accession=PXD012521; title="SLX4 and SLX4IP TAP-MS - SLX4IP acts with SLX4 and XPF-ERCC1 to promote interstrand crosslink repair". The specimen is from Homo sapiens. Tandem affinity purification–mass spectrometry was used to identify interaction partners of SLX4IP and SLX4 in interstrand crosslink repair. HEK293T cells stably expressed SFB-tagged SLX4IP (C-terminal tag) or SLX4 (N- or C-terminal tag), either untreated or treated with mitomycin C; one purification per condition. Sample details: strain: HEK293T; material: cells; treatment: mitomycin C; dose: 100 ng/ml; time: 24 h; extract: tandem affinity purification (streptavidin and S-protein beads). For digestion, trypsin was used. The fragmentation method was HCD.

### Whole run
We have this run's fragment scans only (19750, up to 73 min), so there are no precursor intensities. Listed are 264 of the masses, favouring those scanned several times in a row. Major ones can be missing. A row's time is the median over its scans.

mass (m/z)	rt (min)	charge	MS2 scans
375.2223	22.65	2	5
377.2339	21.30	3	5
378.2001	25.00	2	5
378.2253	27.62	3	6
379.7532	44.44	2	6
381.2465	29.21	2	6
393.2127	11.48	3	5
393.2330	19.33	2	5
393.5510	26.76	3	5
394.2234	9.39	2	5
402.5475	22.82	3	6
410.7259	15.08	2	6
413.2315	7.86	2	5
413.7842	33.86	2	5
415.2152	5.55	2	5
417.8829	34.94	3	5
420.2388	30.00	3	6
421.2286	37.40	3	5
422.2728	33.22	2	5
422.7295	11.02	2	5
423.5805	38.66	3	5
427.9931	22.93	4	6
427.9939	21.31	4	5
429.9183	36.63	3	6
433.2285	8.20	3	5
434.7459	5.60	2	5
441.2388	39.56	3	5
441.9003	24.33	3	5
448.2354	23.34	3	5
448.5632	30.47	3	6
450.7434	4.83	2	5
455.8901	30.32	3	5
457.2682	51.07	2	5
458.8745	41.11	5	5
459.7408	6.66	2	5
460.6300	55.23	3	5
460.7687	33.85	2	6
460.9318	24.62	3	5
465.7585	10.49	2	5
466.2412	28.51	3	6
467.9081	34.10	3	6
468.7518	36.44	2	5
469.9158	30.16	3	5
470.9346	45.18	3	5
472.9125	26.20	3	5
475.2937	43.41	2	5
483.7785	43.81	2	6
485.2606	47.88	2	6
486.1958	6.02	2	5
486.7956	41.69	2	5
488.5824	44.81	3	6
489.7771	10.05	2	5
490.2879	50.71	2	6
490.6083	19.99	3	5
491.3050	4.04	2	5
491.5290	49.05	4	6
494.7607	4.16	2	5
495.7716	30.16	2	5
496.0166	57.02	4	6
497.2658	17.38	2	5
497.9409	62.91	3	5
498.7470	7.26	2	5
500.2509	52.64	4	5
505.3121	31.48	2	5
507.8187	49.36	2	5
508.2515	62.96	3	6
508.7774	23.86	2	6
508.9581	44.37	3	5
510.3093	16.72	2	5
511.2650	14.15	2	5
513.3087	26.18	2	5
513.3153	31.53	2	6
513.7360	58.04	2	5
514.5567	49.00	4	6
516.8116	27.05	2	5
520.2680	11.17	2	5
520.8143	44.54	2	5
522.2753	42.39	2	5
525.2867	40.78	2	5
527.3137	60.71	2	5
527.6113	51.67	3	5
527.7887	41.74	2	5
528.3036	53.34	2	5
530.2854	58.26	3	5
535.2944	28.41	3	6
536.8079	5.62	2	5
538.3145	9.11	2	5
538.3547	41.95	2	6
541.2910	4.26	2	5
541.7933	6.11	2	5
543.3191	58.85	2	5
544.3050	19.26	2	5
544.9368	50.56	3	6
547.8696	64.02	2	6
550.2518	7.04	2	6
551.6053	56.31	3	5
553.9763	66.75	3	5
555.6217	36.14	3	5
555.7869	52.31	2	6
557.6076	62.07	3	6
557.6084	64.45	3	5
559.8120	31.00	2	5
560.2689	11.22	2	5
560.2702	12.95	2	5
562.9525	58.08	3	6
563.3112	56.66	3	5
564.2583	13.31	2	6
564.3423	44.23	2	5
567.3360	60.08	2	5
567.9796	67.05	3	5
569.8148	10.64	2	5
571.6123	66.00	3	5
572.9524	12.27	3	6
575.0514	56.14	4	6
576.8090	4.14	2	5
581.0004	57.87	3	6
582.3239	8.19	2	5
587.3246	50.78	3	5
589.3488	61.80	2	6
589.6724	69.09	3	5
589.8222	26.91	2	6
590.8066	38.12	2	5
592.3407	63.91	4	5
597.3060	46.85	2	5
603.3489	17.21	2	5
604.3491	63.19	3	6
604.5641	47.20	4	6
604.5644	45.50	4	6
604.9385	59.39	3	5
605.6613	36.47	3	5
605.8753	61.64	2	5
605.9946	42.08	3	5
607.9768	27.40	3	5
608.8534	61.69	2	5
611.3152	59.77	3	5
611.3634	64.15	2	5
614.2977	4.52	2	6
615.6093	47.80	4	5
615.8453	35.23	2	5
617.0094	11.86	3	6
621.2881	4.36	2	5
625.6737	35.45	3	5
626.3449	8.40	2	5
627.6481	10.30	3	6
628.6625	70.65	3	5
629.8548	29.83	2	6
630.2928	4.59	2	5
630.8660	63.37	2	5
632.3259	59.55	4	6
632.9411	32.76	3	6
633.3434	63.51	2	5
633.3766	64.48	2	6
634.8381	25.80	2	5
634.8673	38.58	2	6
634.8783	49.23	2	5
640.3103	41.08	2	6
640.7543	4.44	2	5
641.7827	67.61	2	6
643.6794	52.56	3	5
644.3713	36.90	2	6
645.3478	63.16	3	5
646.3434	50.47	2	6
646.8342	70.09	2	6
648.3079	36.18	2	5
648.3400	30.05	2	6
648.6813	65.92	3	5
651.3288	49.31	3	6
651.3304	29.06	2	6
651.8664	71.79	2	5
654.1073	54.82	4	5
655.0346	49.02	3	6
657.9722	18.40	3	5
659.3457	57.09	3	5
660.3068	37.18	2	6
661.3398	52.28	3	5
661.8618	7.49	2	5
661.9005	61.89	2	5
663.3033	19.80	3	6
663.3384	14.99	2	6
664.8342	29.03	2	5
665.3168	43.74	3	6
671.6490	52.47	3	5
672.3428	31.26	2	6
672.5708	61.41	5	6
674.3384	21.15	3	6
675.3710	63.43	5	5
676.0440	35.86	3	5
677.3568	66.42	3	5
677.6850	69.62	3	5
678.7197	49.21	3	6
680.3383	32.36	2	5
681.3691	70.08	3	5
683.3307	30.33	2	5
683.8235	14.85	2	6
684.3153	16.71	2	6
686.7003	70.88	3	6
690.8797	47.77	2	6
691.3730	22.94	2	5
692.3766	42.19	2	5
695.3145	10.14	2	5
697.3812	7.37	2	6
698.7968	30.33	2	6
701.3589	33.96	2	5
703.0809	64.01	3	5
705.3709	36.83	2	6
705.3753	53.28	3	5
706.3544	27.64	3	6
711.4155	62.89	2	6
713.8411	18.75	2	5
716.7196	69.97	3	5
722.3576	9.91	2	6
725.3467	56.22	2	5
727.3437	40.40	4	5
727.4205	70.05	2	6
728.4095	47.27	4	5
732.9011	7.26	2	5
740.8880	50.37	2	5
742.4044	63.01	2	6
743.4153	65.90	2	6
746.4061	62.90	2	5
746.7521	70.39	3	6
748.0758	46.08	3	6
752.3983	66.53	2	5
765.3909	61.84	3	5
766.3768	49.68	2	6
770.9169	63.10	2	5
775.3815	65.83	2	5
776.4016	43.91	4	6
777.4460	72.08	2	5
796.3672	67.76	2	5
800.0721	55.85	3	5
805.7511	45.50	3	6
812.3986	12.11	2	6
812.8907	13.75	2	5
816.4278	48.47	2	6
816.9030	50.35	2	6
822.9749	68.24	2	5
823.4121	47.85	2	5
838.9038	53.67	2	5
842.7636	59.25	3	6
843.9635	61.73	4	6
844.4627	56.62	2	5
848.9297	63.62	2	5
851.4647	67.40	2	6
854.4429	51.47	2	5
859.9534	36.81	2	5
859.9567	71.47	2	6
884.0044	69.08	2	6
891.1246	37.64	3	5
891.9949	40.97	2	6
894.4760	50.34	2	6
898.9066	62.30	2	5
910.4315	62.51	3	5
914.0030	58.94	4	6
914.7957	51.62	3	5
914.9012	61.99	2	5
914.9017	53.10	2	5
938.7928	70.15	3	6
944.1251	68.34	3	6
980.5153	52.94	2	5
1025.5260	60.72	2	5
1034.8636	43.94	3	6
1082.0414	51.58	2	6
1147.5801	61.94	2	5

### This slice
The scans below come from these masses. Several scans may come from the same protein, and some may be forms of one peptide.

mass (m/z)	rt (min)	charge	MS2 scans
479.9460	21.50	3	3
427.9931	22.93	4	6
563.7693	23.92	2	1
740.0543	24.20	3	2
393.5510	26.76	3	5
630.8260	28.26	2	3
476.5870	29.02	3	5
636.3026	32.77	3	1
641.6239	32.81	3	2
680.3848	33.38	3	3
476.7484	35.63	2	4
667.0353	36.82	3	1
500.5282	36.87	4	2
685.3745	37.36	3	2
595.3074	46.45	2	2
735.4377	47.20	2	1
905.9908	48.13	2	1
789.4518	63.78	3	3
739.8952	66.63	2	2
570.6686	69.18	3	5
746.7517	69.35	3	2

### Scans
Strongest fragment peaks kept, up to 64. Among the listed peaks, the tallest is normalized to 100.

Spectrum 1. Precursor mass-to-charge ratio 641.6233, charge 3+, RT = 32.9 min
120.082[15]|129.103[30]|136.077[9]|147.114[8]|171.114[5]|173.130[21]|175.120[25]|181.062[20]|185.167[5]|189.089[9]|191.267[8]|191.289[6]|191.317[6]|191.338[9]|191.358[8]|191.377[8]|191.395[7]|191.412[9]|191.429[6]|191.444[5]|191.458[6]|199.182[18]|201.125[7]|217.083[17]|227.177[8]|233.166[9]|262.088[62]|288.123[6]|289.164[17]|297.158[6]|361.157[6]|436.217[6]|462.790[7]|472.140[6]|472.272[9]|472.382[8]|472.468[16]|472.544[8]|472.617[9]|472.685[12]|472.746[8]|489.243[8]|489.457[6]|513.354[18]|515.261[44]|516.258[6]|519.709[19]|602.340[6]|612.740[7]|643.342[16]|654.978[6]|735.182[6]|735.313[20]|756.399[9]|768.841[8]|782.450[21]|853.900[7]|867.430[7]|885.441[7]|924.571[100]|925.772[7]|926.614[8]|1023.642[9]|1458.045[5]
First choice: SEAVLQQEDEGALPENR and a calcium ion in place of two protons (+37.947 Da), position not fixed by the fragments
Confidence: 0.90
Protein: Structure-specific endonuclease subunit SLX4 (SLX4, Q8IY92)
Annotation: y1 = 175.120, y2 = 289.164, y4 = 515.261, y9++ = 519.709, y13++ = 768.841, y15++ = 853.900, b2 = 217.083, b3 = 288.123, b7 = 756.399, b8 = 885.441, b8-H2O = 867.430, a2 = 189.089

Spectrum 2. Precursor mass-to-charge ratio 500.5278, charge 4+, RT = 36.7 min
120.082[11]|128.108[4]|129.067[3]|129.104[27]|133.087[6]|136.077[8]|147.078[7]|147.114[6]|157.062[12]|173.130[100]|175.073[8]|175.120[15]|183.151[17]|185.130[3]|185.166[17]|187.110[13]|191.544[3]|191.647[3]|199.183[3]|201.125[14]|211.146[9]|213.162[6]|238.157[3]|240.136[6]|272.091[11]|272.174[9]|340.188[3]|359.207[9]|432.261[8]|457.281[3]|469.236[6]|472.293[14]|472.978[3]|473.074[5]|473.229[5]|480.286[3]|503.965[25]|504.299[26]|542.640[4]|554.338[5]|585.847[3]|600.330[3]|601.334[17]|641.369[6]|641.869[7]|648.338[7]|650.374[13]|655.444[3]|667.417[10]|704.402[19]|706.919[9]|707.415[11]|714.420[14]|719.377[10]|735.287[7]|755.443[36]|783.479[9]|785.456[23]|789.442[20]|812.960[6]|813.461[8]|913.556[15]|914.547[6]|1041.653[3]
First choice: SISSDPLEEKKALEISPR
Confidence: 0.99
Protein: Structure-specific endonuclease subunit SLX4 (SLX4, Q8IY92)
Annotation: y1 = 175.120, y2 = 272.174, y3 = 359.207, y4 = 472.293, y5 = 601.334, y6 = 714.420, y7 = 785.456, y8 = 913.556, y8++ = 457.281, y9 = 1041.653, y10++ = 585.847, y11++ = 650.374, y12++ = 706.919, y13++ = 755.443, y13+++ = 503.965, y14++ = 812.960, y16+++ = 600.330, b2 = 201.125, y11-H2O++ = 641.369, a2 = 173.130, internal SS-CO = 147.078, internal SS-H2O = 157.062, internal SS = 175.073, internal PL-CO = 183.151, internal AL = 185.130, internal PL = 211.146, internal PLE = 340.188, internal PLEE = 469.236, y13+++ 13C = 504.299, y11-H2O++ 13C = 641.869, y12++ 13C = 707.415, y14++ 13C = 813.461

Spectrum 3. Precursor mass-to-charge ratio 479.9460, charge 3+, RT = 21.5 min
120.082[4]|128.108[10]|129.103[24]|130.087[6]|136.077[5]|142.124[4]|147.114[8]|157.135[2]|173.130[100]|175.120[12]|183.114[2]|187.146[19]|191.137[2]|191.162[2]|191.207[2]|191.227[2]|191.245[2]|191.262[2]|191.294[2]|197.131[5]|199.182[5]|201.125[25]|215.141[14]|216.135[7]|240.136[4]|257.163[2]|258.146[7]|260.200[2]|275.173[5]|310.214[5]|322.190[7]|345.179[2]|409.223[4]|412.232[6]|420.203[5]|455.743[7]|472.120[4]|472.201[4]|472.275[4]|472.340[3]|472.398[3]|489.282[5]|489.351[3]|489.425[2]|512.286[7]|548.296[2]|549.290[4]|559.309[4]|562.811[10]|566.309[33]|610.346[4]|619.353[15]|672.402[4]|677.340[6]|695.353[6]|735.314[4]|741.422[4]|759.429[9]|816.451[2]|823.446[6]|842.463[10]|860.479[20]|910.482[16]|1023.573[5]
First choice: SILTLSKEPGHQK
Confidence: 0.99
Protein: Structure-specific endonuclease subunit SLX4 (SLX4, Q8IY92)
Annotation: y1 = 147.114, y2 = 275.173, y3 = 412.232, y5 = 566.309, y6 = 695.353, y7 = 823.446, y8 = 910.482, y8++ = 455.743, y9 = 1023.573, y9++ = 512.286, y10++ = 562.811, y11++ = 619.353, b2 = 201.125, y1-H2O = 129.103, y1-NH3 = 130.087, y2-H2O = 257.163, y2-NH3 = 258.146, y6-H2O = 677.340, y11-H2O++ = 610.346, b2-H2O = 183.114, a2 = 173.130, internal LT-CO = 187.146, internal LT-H2O = 197.131, internal LT = 215.141, internal SK = 216.135, internal SKE = 345.179, internal PGHQ = 420.203

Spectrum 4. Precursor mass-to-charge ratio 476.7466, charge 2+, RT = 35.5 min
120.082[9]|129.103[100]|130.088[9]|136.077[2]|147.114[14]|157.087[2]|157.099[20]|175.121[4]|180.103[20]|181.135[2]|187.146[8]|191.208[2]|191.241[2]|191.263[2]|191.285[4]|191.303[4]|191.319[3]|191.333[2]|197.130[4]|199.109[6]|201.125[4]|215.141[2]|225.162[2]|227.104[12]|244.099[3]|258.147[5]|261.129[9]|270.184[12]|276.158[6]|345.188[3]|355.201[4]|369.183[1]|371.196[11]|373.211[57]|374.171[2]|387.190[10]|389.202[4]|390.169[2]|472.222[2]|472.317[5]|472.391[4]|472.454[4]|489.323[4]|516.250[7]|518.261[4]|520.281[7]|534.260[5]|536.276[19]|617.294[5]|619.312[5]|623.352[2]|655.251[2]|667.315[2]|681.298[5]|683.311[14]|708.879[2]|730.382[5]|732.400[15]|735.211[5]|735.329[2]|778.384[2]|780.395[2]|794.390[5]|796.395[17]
First choice: GVLM(ox)FP(ox)EK
Confidence: 0.55
Competing matches: none of these [0.45]
Protein: Structure-specific endonuclease subunit SLX4 (SLX4, Q8IY92), if the peptide is right
Annotation: y1 = 147.114, y2 = 276.158, y3 = 389.202, y4 = 536.276, y5 = 683.311, y6 = 796.395, b2 = 157.099, b3 = 270.184, y1-NH3 = 130.088, y2-H2O = 258.147, y3-H2O = 371.196, y4-H2O = 518.261, y5-CH4SO = 619.312, y6-CH4SO = 732.400, y6-H2O = 778.384, a2 = 129.103, internal LM(ox) = 261.129, internal FP(ox)E = 390.169, immonium F = 120.082

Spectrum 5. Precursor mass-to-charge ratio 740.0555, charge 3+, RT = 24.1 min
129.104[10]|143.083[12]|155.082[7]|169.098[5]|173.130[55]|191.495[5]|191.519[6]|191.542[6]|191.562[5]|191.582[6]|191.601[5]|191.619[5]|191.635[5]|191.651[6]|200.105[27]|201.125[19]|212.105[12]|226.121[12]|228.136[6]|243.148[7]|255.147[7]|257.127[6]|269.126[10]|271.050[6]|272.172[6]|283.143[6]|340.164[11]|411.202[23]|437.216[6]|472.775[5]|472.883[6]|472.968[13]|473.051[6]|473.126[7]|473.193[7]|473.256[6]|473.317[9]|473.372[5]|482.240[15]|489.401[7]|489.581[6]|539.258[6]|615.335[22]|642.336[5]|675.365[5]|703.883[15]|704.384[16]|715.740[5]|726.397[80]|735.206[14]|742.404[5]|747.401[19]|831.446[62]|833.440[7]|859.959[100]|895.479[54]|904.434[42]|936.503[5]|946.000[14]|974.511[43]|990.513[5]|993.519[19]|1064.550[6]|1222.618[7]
First choice: AAGAGTAGPASGPGVVRDPAASQPR
Confidence: 0.99
Protein: Telomeric repeat-binding factor 2 (TERF2, Q15554)
Annotation: y2 = 272.172, y7 = 726.397, y13++ = 675.365, y14++ = 703.883, y15++ = 747.401, y17++ = 831.446, y18++ = 859.959, y19++ = 895.479, y20++ = 946.000, y21++ = 974.511, b2 = 143.083, b3 = 200.105, y2-NH3 = 255.147, b6-H2O = 411.202, b7-H2O = 482.240, b8-H2O = 539.258, internal GP = 155.082, internal PA = 169.098, internal GPG = 212.105, internal QP = 226.121, internal AGAG = 257.127, y14++ 13C = 704.384

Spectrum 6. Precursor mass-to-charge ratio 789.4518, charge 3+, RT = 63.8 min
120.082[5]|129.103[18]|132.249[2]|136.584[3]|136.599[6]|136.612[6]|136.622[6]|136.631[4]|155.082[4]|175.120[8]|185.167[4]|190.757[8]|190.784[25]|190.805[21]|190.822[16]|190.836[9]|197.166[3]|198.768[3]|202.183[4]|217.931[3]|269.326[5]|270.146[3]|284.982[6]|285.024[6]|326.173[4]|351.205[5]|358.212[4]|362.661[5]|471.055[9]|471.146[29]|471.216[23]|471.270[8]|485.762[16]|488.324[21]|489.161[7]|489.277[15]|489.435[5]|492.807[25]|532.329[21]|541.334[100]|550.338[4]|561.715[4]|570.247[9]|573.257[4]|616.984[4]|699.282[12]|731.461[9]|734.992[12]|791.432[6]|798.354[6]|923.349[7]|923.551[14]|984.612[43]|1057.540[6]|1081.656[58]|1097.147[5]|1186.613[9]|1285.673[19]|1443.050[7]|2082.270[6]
First choice: KFVIPLDEDEVPPGVAKPLFR
Confidence: 0.90
Protein: DNA excision repair protein ERCC-1 (ERCC1, P07992)
Annotation: y1 = 175.120, y4 = 532.329, y6 = 731.461, y9 = 984.612, y9++ = 492.807, y10 = 1081.656, y10++ = 541.334, b4 = 488.324, b10 = 1186.613, b11 = 1285.673, b3-NH3 = 358.212, internal PG = 155.082, internal PLD = 326.173, internal VPPG = 351.205, internal PPGVAK = 550.338, internal PLDED = 570.247, immonium F = 120.082

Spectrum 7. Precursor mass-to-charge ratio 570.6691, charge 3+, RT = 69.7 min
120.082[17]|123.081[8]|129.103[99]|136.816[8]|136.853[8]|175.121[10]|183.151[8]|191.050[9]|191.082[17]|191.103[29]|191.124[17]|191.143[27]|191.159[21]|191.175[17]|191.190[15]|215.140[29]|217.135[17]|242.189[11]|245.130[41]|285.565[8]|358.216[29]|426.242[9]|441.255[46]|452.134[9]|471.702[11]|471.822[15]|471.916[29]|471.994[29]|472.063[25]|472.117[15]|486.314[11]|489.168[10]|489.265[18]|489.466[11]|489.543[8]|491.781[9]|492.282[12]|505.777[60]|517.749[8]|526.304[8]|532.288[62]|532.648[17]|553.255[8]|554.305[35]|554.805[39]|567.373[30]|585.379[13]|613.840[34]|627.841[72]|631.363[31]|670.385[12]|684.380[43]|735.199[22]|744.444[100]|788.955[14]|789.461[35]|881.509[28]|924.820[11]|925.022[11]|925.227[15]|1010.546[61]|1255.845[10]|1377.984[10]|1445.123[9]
First choice: RLFDVLHEPFLKVP
Confidence: 0.99
Protein: DNA excision repair protein ERCC-1 (ERCC1, P07992)
Annotation: y2 = 215.140, b4 = 532.288, b5 = 631.363, b6 = 744.444, b7 = 881.509, b7++ = 441.255, b8 = 1010.546, b8++ = 505.777, b9++ = 554.305, b10++ = 627.841, b11++ = 684.380, b13-H2O++ = 788.955, internal PF-CO = 217.135, internal LK = 242.189, internal PF = 245.130, internal PFL = 358.216, internal PFLK = 486.314, internal PFLKV = 585.379, immonium F = 120.082, b9++ 13C = 554.805

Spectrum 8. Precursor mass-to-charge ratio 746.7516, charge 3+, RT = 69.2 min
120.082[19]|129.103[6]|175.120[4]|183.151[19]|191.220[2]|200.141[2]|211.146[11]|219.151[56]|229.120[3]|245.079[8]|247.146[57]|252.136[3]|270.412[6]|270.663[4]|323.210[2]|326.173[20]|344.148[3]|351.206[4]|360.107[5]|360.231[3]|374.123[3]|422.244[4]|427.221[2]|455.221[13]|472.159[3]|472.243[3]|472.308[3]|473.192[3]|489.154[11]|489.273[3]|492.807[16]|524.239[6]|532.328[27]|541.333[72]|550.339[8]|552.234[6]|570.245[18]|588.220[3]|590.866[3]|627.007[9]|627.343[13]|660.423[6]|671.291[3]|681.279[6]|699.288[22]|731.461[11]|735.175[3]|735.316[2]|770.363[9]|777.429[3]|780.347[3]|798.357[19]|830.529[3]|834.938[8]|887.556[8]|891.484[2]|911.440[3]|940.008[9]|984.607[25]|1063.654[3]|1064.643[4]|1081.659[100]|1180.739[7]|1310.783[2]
Relative to scan 6, the neutral mass is about 128.10 Da lighter. Recurring here: that scan's y1, y4, y6, y9, y9++, y10 and y10++. Shifted by that mass: that scan's b4 to 360.231 (b3 here).
First choice: FVIPLDEDEVPPGVAKPLFR
Confidence: 0.99
Protein: DNA excision repair protein ERCC-1 (ERCC1, P07992)
Annotation: y1 = 175.120, y4 = 532.328, y5 = 660.423, y6 = 731.461, y7 = 830.529, y8 = 887.556, y9 = 984.607, y9++ = 492.807, y10 = 1081.659, y10++ = 541.333, y11 = 1180.739, y11++ = 590.866, y14++ = 777.429, y15++ = 834.938, y16++ = 891.484, y17++ = 940.008, y17+++ = 627.007, b2 = 247.146, b3 = 360.231, a2 = 219.151, internal IP-CO = 183.151, internal AK = 200.141, internal IP = 211.146, internal LD = 229.120, internal DE = 245.079, internal PPG = 252.136, internal PLD = 326.173, internal DEV = 344.148, internal VPPG = 351.206, internal DED = 360.107, internal EDE = 374.123, internal PPGVA = 422.244, internal LDED = 473.192, internal DEDE = 489.154, internal PPGVAK = 550.339, internal PLDED = 570.245, internal PLDEDE = 699.288, immonium F = 120.082, y17+++ 13C = 627.343

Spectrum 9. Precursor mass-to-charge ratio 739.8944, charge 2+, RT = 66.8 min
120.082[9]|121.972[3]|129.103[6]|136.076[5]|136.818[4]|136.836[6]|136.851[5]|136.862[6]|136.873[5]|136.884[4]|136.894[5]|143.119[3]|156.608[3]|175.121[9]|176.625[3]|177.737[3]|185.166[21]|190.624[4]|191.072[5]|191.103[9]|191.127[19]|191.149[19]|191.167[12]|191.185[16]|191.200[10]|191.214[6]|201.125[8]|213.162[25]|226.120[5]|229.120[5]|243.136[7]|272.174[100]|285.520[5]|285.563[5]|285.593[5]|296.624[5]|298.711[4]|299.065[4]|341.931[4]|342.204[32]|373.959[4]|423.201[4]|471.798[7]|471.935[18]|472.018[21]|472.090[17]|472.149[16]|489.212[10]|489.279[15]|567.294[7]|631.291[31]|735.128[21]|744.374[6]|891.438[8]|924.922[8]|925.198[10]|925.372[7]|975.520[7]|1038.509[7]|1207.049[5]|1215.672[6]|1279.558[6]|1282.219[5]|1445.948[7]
First choice: VLEVFFIPM(ox)DPR
Confidence: 0.99
Protein: Ubiquitin carboxyl-terminal hydrolase 11 (USP11, P51784)
Annotation: y1 = 175.121, y2 = 272.174, y5 = 631.291, y6 = 744.374, y7 = 891.438, y8 = 1038.509, b2 = 213.162, b3 = 342.204, y5-CH4SO = 567.294, a2 = 185.166, immonium F = 120.082

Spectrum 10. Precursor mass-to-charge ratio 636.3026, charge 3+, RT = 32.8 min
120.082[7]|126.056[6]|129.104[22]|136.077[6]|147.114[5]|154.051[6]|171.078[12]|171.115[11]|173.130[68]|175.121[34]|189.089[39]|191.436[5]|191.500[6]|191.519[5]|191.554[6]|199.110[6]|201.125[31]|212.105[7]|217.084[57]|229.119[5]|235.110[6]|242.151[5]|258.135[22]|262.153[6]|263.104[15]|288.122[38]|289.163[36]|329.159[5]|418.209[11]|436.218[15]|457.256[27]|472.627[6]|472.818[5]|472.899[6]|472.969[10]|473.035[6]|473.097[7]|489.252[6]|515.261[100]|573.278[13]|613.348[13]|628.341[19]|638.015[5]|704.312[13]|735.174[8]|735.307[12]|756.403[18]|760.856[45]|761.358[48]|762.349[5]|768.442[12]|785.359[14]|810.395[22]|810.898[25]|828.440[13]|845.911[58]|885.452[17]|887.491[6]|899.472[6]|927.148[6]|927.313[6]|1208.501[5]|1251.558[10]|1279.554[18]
Compared with scan 1, this peptide measures about 15.96 Da lighter. Shared peaks include that scan's b2, b3, b7, y1, y2 and y4. Shifted by that mass, divided by the ion's charge: scan 1's y13++ to 760.856, y15++ to 845.911.
First choice: SEAVLQQEDEGALPENR with a sodium ion in place of a proton (+21.982 Da); the site is not settled
Confidence: 0.90
Protein: Structure-specific endonuclease subunit SLX4 (SLX4, Q8IY92)
Annotation: y1 = 175.121, y2 = 289.163, y3 = 418.209, y4 = 515.261, y4++ = 258.135, y8 = 885.452, y12++ = 704.312, y13++ = 760.856, y14++ = 810.395, y15++ = 845.911, b2 = 217.084, b3 = 288.122, b6 = 628.341, b7 = 756.403, b12 = 1279.554, a2 = 189.089, a12 = 1251.558, internal AV = 171.115, internal LQ = 242.151, y13++ 13C = 761.358, y14++ 13C = 810.898

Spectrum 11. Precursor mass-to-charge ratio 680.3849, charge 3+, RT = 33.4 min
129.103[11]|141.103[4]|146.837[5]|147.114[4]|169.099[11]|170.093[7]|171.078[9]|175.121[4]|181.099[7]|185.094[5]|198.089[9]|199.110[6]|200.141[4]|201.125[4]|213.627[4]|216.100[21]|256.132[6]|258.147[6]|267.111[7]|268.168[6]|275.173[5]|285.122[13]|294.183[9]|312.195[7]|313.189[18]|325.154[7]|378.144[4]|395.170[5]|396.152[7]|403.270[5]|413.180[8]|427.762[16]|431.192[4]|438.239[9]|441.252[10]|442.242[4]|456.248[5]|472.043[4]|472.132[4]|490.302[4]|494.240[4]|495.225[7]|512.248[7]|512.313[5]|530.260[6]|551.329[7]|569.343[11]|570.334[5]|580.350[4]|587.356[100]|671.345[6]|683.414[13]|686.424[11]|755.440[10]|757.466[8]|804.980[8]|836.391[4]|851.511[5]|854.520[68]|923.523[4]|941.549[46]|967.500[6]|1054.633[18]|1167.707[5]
First choice: GGTSQVGSPTLLSPAVPSKQK
Confidence: 0.99
Protein: Structure-specific endonuclease subunit SLX4 (SLX4, Q8IY92)
Annotation: y1 = 147.114, y2 = 275.173, y3 = 403.270, y4 = 490.302, y5 = 587.356, y5++ = 294.183, y6 = 686.424, y7 = 757.466, y8 = 854.520, y8++ = 427.762, y9 = 941.549, y10 = 1054.633, y11 = 1167.707, y13++ = 683.414, y15++ = 755.440, y16++ = 804.980, b3 = 216.100, b5 = 431.192, b6 = 530.260, y1-H2O = 129.103, y2-NH3 = 258.147, y5-H2O = 569.343, y5-NH3 = 570.334, b3-H2O = 198.089, b4-H2O = 285.122, b5-H2O = 413.180, b6-H2O = 512.248, b11-H2O = 967.500, internal PA-CO = 141.103, internal PA = 169.099, internal PT-H2O = 181.099, internal SP = 185.094, internal PT = 199.110, internal LS = 201.125, internal SPA = 256.132, internal PAV = 268.168, internal PTL = 312.195, internal PSK = 313.189, internal PSKQ = 441.252, internal PTLLS = 512.313, internal PAVPSK = 580.350

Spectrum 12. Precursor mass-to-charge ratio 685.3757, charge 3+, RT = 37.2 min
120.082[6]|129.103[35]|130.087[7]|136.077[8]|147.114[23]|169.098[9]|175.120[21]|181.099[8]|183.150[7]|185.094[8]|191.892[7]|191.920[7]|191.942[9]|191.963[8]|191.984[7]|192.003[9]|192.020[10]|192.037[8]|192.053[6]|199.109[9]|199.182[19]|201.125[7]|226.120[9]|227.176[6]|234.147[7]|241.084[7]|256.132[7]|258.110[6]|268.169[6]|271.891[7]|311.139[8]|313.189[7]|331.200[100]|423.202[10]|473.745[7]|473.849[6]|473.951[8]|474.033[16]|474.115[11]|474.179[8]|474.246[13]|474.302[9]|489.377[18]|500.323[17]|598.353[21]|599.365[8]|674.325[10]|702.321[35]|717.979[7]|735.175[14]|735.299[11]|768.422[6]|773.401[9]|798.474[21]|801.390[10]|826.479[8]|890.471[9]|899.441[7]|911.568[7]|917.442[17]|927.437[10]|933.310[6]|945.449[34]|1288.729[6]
First choice: (fo)-SRGGTSQVGSPTLLSPAVPSK
Confidence: 0.25
Competing matches: SRGGTS(fo)QVGSPTLLSPAVPSK [0.05]; S(fo)RGGTSQVGSPTLLSPAVPSK [0.05]; none of these [0.65]
The doubt is over which residue is modified.
Protein: Structure-specific endonuclease subunit SLX4 (SLX4, Q8IY92), if the peptide is right
Annotation (first sequence): y1 = 147.114, y2 = 234.147, y3 = 331.200, y6 = 598.353, y8 = 798.474, y9 = 911.568, b7 = 702.321, b8 = 801.390, b10 = 945.449, y1-H2O = 129.103, y1-NH3 = 130.087, y3-H2O = 313.189, b10-H2O = 927.437, a7 = 674.325, a8 = 773.401, internal SPA = 256.132, internal PAV = 268.169

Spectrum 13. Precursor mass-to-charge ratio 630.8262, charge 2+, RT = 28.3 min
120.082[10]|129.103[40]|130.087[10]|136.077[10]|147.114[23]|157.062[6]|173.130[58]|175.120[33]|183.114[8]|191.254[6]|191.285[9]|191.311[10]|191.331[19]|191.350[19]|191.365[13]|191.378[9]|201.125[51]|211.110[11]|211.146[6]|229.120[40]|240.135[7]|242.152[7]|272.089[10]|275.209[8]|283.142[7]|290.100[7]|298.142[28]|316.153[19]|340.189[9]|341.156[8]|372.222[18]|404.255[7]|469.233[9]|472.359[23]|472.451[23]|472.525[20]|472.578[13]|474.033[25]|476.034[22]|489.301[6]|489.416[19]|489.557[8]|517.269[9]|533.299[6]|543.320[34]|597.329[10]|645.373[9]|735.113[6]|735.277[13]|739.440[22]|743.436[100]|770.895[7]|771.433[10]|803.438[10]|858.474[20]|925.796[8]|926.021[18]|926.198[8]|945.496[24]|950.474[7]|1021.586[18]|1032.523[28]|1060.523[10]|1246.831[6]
First choice: (fo)-SISSDPLEEKK
Confidence: 0.70
Competing matches: S(fo)ISSDPLEEKK [0.10]; SIS(fo)SDPLEEKK [0.05]
The doubt is over which residue is modified.
Protein: Structure-specific endonuclease subunit SLX4 (SLX4, Q8IY92)
Annotation (first sequence): y1 = 147.114, y2 = 275.209, y3 = 404.255, y4 = 533.299, y6 = 743.436, y6++ = 372.222, y7 = 858.474, y8 = 945.496, y9 = 1032.523, b2 = 229.120, b3 = 316.153, y1-H2O = 129.103, y1-NH3 = 130.087, b2-H2O = 211.110, b3-H2O = 298.142, a2 = 201.125, internal SSD-H2O = 272.089, internal SSD = 290.100, internal PLE = 340.189, internal PLEE = 469.233, internal PLEEK = 597.329

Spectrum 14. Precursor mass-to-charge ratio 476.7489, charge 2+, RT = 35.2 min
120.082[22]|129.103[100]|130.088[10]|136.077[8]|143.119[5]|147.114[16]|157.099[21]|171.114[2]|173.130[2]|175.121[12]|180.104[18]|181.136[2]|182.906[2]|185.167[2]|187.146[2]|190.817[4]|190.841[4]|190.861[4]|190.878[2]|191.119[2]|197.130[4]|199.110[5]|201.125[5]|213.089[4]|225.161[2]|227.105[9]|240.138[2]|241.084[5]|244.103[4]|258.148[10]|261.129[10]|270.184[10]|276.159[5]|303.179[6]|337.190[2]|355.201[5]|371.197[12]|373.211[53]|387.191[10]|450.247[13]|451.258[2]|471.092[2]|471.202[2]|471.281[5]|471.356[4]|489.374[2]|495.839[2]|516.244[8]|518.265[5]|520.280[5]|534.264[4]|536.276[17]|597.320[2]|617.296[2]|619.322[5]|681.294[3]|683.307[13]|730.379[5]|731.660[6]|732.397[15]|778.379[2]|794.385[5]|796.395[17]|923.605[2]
First choice: unknown

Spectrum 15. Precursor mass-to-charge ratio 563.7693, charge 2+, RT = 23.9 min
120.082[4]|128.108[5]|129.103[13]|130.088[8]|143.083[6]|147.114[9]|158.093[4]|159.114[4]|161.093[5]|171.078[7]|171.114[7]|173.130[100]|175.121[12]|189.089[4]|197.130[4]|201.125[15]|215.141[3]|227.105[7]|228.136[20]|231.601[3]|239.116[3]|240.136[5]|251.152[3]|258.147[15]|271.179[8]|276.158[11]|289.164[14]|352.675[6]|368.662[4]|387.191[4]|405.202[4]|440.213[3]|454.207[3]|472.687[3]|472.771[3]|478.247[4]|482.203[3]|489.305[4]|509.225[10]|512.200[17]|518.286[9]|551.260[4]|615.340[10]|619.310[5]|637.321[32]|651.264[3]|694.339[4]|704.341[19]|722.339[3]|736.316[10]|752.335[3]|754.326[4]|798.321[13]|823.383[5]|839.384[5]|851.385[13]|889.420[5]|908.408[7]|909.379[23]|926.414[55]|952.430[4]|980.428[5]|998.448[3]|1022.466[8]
First choice: SISSDPLEEK with a sodium ion in place of a proton (+21.982 Da) (unlocalised)
Confidence: 0.90
Protein: Structure-specific endonuclease subunit SLX4 (SLX4, Q8IY92)
Annotation: y1 = 147.114, y2 = 276.158, y3 = 405.202, y4 = 518.286, y5 = 615.340, y7 = 839.384, y8 = 926.414, b2 = 201.125, b5 = 512.200, b7 = 722.339, b8 = 851.385, b9 = 980.428, y1-H2O = 129.103, y1-NH3 = 130.088, y2-H2O = 258.147, y3-H2O = 387.191, y8-H2O = 908.408, y9-NH3 = 1022.466, a2 = 173.130, a8 = 823.383, a9 = 952.430

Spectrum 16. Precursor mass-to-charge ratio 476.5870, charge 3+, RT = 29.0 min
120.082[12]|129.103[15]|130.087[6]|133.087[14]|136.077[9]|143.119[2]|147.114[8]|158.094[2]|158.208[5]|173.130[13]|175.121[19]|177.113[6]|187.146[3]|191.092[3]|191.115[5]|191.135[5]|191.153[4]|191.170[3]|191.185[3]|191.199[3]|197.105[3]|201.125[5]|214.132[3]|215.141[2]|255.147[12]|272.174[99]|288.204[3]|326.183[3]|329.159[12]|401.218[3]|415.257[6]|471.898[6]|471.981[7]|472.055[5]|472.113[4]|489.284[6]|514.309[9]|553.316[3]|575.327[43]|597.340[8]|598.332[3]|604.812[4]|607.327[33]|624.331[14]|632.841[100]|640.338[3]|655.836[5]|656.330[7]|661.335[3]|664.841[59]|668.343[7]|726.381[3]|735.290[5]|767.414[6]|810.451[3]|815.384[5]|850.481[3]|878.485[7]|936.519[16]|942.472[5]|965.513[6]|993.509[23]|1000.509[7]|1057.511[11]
First choice: unknown

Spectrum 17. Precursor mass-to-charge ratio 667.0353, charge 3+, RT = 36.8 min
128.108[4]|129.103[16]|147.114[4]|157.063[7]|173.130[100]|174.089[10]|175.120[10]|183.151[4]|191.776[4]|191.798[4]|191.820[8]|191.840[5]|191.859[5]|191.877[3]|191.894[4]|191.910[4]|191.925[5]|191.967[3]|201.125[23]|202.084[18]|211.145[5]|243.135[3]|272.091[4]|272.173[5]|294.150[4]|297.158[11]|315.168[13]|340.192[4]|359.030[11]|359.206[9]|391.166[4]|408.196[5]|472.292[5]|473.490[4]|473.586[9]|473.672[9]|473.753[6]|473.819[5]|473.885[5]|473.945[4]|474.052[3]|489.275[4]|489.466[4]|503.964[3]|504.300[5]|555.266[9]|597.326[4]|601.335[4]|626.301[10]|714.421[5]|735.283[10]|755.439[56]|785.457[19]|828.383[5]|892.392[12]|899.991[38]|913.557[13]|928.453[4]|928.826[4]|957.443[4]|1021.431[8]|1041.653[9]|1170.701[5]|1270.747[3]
Same neutral mass as scan 2, in a different charge state and at about the same time. The peaks in common include that scan's y3, y4, y5, y6, y7, y8, y9 and y13++.
First choice: SISSDPLEEKKALEISPR
Confidence: 0.99
Protein: Structure-specific endonuclease subunit SLX4 (SLX4, Q8IY92)
Annotation: y1 = 175.120, y2 = 272.173, y3 = 359.206, y4 = 472.292, y5 = 601.335, y6 = 714.421, y7 = 785.457, y8 = 913.557, y9 = 1041.653, y10 = 1170.701, y13++ = 755.439, y16++ = 899.991, b2 = 201.125, a2 = 173.130, internal PL-CO = 183.151, internal PL = 211.145, internal LE = 243.135, internal PLE = 340.192, internal PLEEK = 597.326

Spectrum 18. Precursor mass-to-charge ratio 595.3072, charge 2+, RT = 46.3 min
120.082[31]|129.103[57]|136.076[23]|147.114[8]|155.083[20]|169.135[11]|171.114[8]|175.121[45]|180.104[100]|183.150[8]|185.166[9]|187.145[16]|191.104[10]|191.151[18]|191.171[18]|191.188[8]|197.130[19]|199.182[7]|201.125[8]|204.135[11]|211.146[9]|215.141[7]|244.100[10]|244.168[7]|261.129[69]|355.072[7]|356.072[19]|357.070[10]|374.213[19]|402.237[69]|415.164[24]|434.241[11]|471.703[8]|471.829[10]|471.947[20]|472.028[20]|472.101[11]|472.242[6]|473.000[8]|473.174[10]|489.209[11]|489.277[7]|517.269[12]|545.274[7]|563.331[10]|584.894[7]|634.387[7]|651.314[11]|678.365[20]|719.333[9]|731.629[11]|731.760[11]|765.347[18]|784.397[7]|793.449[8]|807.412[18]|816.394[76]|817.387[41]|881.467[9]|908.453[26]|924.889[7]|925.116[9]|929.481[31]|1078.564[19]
First choice: IM(ox)LPW(ox)DPTGK
Confidence: 0.70
Competing matches: none of these [0.30]
Protein: Small ribosomal subunit protein uS3 (RPS3, P23396), if the peptide is right
Annotation: y1 = 147.114, y2 = 204.135, y4 = 402.237, y5 = 517.269, y7 = 816.394, y8 = 929.481, b2 = 261.129, b3 = 374.213, y1-H2O = 129.103, b2-CH4SO = 197.130, internal PW(ox)D = 415.164

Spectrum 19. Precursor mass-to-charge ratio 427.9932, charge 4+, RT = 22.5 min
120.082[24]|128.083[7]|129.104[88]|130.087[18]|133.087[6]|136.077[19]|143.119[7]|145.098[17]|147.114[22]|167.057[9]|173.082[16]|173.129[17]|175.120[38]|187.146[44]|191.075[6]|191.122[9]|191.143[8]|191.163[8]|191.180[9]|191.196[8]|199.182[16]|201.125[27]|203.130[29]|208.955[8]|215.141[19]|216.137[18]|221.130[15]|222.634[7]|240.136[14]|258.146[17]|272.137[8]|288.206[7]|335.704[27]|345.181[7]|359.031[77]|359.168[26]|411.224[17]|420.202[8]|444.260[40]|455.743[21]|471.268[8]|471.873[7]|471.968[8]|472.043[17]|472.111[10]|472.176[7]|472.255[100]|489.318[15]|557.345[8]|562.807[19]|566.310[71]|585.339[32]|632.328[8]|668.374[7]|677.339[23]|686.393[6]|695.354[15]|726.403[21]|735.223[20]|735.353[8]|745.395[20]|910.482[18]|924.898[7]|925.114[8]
Against scan 3, the neutral mass is about 271.13 Da heavier. Shared peaks include that scan's y1, y5, y6, y8, y8++ and y10++. Moved by the same mass: scan 3's b2 to 472.255 (b4 here).
First choice: DRSILTLSKEPGHQK
Confidence: 0.99
Protein: Structure-specific endonuclease subunit SLX4 (SLX4, Q8IY92)
Annotation: y1 = 147.114, y5 = 566.310, y6 = 695.354, y8 = 910.482, y8++ = 455.743, y10++ = 562.807, b2 = 272.137, b3 = 359.168, b4 = 472.255, b5 = 585.339, b6 = 686.393, y1-H2O = 129.104, y1-NH3 = 130.087, y2-NH3 = 258.146, y6-H2O = 677.339, b6-H2O = 668.374, a4 = 444.260, a5 = 557.345, internal SKE = 345.181, internal PGHQ = 420.202

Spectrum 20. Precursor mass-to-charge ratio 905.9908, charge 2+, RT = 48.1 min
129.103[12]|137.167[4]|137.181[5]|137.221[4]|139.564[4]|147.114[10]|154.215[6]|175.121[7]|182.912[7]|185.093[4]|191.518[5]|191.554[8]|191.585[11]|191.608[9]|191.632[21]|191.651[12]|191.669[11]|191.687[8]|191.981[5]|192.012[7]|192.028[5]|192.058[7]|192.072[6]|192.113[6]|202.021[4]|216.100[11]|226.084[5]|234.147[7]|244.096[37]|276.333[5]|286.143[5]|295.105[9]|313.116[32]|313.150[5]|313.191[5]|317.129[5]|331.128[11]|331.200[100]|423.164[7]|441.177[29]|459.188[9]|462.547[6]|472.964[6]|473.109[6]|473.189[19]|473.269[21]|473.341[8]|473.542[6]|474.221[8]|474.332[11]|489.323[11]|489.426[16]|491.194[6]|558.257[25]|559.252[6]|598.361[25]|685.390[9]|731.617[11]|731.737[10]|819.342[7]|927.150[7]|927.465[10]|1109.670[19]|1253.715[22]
First choice: (fo)-GGTSQVGSPTLLSPAVPSK
Confidence: 0.85
Competing matches: none of these [0.15]
Protein: Structure-specific endonuclease subunit SLX4 (SLX4, Q8IY92)
Annotation: y1 = 147.114, y2 = 234.147, y3 = 331.200, y6 = 598.361, y7 = 685.390, y11 = 1109.670, y13 = 1253.715, b3 = 244.096, b4 = 331.128, b5 = 459.188, b6 = 558.257, y1-H2O = 129.103, y3-H2O = 313.191, b3-H2O = 226.084, b4-H2O = 313.116, b5-H2O = 441.177, a3 = 216.100, internal SP = 185.093, internal SPT = 286.143

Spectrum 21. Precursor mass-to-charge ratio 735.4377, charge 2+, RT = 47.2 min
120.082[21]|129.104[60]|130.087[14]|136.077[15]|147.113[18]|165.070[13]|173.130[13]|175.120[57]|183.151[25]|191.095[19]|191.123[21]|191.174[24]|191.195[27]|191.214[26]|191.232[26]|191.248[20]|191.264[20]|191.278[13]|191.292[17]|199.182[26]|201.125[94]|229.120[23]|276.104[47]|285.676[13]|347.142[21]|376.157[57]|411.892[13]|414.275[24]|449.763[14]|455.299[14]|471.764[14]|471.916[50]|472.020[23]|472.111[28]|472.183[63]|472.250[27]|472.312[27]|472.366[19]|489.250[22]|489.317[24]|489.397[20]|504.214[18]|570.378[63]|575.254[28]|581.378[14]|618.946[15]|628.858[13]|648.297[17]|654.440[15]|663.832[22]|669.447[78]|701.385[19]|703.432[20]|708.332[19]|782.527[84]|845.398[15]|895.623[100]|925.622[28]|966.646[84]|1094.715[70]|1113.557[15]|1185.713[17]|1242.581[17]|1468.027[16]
First choice: DIM(ox)QALLVRPLGK
Confidence: 0.99
Protein: Telomeric repeat-binding factor 2 (TERF2, Q15554)
Annotation: y1 = 147.113, y4 = 414.275, y5 = 570.378, y6 = 669.447, y7 = 782.527, y8 = 895.623, y9 = 966.646, y10 = 1094.715, b2 = 229.120, b3 = 376.157, b4 = 504.214, b5 = 575.254, y1-H2O = 129.104, y1-NH3 = 130.087, a2 = 201.125, p-CH4SO++ = 703.432, internal M(ox)QA = 347.142

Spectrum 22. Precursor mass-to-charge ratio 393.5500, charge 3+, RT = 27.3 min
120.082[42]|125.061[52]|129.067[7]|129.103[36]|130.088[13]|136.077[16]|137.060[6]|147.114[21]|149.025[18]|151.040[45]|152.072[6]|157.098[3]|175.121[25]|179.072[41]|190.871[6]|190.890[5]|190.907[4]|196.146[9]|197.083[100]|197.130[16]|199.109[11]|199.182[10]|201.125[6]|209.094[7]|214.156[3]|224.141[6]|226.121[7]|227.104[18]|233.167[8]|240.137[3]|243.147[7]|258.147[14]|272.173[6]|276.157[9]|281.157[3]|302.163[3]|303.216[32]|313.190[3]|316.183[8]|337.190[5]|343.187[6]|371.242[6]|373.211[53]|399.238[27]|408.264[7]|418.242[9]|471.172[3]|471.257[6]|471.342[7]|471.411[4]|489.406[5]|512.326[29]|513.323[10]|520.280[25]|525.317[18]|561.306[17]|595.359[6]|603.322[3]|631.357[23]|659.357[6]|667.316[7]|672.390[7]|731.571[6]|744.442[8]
First choice: NKGVLM(ox)FPEK
Confidence: 0.99
Protein: Structure-specific endonuclease subunit SLX4 (SLX4, Q8IY92)
Annotation: y1 = 147.114, y2 = 276.157, y3 = 373.211, y4 = 520.280, y5 = 667.316, b2 = 243.147, b4 = 399.238, b5 = 512.326, b6 = 659.357, y1-H2O = 129.103, y1-NH3 = 130.088, y2-H2O = 258.147, y5-CH4SO = 603.322, b2-NH3 = 226.121, b6-CH4SO = 595.359, a3 = 272.173, a4 = 371.242, immonium F = 120.082

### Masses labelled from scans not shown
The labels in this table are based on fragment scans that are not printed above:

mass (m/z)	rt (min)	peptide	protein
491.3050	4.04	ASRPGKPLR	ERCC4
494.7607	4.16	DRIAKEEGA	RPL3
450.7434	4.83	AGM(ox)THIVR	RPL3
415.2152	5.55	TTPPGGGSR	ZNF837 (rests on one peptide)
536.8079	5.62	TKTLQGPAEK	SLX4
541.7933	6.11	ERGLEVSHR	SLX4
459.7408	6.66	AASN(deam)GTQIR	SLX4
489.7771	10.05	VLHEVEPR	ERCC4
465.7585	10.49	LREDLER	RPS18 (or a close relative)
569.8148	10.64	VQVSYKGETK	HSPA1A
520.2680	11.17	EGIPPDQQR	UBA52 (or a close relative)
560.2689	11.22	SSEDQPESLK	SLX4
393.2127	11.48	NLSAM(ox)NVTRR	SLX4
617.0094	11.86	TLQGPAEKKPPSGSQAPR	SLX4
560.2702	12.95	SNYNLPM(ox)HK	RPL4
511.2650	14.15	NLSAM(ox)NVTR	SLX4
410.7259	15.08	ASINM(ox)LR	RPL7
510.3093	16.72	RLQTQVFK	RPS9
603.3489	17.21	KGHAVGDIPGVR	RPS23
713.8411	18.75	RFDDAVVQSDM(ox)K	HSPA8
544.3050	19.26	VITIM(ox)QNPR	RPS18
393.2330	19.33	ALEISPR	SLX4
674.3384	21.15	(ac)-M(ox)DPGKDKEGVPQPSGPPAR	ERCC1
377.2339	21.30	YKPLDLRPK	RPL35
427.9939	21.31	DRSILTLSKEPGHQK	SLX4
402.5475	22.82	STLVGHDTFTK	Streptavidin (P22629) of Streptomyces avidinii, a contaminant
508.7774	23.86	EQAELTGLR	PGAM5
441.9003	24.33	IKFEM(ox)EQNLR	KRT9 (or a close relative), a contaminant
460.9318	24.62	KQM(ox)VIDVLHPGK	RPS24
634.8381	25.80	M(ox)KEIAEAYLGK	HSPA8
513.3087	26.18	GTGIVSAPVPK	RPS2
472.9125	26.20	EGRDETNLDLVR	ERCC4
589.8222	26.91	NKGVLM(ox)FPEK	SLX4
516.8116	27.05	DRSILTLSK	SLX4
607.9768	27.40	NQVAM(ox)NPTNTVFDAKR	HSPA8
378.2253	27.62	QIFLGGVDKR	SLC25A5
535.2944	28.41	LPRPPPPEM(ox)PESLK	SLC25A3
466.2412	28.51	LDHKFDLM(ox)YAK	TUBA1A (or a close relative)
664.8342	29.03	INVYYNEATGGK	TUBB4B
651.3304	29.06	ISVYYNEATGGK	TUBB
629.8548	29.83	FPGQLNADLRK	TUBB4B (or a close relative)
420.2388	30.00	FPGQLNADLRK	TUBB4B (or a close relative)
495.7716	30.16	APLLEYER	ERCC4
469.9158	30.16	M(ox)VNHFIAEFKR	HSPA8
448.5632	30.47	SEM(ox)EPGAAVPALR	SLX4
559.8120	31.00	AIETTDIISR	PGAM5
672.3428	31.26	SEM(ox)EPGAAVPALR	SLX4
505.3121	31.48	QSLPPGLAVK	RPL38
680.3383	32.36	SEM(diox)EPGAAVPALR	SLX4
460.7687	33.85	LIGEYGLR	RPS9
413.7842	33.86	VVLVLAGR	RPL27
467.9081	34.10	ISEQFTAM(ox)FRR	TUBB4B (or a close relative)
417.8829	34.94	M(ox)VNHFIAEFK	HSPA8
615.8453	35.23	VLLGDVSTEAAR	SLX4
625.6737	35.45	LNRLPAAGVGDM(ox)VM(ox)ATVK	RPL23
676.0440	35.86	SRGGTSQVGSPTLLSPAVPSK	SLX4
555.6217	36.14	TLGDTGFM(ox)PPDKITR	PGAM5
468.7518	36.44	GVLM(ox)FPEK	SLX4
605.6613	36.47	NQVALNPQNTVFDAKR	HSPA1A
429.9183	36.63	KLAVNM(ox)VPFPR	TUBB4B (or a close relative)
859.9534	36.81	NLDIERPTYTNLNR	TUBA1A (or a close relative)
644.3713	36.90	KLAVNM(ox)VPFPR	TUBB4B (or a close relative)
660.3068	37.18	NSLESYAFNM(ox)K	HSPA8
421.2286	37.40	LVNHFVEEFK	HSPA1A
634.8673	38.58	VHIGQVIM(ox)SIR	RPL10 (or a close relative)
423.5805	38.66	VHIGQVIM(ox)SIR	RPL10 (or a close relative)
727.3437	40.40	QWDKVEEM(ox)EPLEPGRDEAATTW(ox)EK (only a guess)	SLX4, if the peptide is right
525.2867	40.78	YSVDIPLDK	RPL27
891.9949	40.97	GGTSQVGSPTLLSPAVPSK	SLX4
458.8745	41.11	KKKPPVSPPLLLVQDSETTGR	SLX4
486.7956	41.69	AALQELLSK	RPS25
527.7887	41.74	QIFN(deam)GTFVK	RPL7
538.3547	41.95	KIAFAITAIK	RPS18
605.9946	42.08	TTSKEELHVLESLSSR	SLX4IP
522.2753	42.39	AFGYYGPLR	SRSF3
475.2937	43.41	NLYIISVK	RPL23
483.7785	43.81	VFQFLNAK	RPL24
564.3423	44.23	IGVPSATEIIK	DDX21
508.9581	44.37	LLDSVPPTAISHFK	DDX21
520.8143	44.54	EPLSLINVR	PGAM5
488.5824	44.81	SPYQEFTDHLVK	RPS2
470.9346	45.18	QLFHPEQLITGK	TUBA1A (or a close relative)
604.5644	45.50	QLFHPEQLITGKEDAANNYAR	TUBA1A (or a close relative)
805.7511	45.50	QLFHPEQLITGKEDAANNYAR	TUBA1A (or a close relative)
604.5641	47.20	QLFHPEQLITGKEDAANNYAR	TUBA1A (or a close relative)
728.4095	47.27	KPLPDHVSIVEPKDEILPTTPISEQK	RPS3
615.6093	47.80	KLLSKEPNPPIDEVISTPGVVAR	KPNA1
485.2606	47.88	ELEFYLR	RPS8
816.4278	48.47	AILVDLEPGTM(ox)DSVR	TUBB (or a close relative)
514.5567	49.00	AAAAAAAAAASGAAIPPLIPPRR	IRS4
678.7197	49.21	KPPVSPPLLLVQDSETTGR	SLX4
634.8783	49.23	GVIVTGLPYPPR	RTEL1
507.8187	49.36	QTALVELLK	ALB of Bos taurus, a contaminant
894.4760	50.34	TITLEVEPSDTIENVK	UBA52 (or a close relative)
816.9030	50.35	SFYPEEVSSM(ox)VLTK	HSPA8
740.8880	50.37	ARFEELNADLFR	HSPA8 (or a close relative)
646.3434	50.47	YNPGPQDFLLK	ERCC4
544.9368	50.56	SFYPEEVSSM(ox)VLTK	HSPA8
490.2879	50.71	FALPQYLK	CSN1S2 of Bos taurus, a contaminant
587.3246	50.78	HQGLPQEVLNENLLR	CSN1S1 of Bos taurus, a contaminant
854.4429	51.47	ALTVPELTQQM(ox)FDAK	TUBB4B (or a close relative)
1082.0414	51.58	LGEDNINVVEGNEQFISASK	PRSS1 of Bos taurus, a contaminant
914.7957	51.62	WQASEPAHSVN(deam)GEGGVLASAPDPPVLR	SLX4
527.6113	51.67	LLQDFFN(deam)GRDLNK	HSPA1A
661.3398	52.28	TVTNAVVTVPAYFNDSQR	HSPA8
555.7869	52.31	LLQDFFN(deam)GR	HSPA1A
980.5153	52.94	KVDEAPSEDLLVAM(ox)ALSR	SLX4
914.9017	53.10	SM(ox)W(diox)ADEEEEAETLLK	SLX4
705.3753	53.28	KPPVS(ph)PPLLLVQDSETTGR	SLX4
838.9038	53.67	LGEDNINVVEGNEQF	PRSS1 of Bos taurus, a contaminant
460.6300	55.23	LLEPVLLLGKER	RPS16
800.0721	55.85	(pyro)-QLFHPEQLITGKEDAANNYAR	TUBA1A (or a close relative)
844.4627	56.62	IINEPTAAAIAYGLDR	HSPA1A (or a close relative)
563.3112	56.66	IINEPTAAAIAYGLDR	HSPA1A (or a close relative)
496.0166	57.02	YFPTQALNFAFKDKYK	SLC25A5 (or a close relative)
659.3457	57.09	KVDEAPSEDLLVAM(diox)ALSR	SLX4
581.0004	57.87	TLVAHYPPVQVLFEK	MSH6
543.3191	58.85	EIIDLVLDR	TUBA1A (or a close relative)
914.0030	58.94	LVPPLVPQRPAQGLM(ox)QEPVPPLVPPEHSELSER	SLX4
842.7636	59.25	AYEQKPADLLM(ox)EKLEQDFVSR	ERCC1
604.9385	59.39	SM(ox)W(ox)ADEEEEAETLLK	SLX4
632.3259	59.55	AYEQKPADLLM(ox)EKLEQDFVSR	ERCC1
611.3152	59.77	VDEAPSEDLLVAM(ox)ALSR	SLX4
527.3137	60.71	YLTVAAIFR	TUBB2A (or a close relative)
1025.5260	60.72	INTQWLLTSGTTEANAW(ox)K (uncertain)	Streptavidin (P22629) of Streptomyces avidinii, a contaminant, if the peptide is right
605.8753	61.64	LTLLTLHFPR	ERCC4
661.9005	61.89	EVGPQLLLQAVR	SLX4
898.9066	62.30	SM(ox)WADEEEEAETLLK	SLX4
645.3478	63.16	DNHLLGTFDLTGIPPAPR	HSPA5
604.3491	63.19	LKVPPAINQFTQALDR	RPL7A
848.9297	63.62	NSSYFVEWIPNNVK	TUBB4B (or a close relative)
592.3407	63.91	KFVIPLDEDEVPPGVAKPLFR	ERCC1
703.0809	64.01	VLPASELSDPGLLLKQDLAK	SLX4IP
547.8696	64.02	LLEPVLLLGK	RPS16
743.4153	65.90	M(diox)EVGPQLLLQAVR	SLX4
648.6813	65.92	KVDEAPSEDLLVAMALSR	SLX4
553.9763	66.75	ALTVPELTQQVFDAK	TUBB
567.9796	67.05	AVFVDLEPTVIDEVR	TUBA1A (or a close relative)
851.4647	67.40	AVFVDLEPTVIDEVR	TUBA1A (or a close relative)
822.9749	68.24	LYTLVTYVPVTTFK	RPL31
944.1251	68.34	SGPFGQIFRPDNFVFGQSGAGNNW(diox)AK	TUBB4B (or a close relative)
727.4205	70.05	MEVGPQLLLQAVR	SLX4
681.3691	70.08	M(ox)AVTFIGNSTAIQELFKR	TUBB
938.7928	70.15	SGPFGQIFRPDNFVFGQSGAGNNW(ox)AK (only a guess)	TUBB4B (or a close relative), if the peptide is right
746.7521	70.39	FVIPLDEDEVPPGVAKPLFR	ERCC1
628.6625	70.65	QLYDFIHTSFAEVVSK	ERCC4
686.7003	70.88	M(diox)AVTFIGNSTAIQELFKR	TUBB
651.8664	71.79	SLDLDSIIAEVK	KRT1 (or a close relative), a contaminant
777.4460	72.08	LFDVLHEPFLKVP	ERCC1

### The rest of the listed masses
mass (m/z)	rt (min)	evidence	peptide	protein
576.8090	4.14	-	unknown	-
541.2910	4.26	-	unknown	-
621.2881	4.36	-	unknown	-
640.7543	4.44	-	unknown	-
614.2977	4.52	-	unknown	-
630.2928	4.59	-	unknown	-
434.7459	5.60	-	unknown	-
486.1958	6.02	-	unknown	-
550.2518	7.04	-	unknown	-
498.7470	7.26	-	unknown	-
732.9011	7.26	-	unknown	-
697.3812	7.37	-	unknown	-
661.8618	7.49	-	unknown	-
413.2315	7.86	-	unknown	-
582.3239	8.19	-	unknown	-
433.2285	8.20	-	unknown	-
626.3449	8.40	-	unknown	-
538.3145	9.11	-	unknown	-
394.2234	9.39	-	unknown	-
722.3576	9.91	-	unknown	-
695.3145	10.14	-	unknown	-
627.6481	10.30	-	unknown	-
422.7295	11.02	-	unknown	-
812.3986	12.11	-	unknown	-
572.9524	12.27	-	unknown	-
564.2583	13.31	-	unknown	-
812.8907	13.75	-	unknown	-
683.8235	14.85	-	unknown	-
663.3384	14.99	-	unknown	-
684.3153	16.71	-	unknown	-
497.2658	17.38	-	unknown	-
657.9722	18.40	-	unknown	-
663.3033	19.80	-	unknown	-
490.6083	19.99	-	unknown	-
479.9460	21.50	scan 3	SILTLSKEPGHQK	SLX4
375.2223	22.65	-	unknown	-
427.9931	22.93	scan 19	DRSILTLSKEPGHQK	SLX4
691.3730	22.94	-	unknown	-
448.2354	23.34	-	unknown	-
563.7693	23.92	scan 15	SISSDPLEEK + a sodium ion in place of a proton (+21.982 Da) (site open)	SLX4
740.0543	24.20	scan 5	AAGAGTAGPASGPGVVRDPAASQPR	TERF2
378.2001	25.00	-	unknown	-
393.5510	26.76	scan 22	NKGVLM(ox)FPEK	SLX4
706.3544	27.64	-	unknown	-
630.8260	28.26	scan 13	(fo)-SISSDPLEEKK (site uncertain)	SLX4
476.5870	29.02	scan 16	unknown	-
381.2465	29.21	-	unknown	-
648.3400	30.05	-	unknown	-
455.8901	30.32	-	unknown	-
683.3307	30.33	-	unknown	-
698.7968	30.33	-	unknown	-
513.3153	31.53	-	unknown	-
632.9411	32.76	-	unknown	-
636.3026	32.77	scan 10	SEAVLQQEDEGALPENR with a sodium ion in place of a proton (+21.982 Da); the site is not settled	SLX4
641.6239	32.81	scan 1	SEAVLQQEDEGALPENR plus a calcium ion in place of two protons (+37.947 Da), site not determined	SLX4
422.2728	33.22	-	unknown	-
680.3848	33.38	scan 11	GGTSQVGSPTLLSPAVPSKQK	SLX4
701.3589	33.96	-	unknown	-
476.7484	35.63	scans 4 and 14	GVLM(ox)FP(ox)EK (uncertain)	SLX4, if the peptide is right
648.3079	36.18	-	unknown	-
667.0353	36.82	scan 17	SISSDPLEEKKALEISPR	SLX4
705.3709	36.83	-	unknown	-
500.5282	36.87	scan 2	SISSDPLEEKKALEISPR	SLX4
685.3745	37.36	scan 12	(fo)-SRGGTSQVGSPTLLSPAVPSK (only a guess)	SLX4, if the peptide is right
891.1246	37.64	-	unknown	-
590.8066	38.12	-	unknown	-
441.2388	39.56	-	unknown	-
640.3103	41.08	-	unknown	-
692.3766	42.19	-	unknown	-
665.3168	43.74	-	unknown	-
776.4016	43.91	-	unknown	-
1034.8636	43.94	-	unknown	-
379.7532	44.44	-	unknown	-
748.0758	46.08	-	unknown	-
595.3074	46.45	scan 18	IM(ox)LPW(ox)DPTGK (uncertain)	RPS3, if the peptide is right
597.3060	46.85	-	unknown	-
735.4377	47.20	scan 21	DIM(ox)QALLVRPLGK	TERF2
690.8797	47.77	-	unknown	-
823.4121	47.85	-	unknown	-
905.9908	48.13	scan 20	(fo)-GGTSQVGSPTLLSPAVPSK	SLX4
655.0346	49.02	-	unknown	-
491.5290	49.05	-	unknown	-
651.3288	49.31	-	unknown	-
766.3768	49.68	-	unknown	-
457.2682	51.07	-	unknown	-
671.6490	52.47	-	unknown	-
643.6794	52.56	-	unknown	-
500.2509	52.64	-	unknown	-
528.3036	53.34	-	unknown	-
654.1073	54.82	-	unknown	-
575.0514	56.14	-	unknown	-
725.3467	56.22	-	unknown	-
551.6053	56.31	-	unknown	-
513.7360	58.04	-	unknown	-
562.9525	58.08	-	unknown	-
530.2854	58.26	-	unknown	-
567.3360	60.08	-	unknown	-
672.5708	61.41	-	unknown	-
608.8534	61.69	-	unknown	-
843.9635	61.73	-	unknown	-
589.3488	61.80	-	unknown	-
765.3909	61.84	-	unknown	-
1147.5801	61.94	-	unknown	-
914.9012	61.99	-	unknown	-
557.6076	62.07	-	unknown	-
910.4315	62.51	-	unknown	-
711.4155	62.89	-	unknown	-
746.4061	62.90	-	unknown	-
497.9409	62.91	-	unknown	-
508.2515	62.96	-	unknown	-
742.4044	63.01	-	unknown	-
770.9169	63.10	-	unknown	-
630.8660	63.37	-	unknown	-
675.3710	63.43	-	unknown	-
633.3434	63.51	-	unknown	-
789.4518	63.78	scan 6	KFVIPLDEDEVPPGVAKPLFR	ERCC1
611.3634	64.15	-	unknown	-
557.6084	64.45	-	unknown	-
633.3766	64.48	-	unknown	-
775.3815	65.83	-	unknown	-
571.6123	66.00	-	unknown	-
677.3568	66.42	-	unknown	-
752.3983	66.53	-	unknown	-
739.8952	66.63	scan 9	VLEVFFIPM(ox)DPR	USP11
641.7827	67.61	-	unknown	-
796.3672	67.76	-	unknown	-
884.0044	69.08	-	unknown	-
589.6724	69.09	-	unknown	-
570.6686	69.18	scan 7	RLFDVLHEPFLKVP	ERCC1
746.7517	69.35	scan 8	FVIPLDEDEVPPGVAKPLFR	ERCC1
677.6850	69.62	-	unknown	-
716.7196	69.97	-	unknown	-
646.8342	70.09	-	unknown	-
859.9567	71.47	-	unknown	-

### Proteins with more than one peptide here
- Scans 1, 2, 3, 10, 11, 13, 15, 17, 19, 20 and 22: 9 peptides of Structure-specific endonuclease subunit SLX4 (SLX4, Q8IY92). These scans cover residues 1063-1083, 1085-1099, 1111-1120, 1170-1187 and 1210-1226 of its 1834 residues. Scans 4 and 12 may belong here too.
- Scans 5 and 21: 2 peptides of Telomeric repeat-binding factor 2 (TERF2, Q15554). These scans cover residues 2-26 and 123-135 of its 542 residues.
- Scans 6, 7 and 8: 3 peptides of DNA excision repair protein ERCC-1 (ERCC1, P07992). These scans cover residues 21-41 and 284-297 of its 297 residues.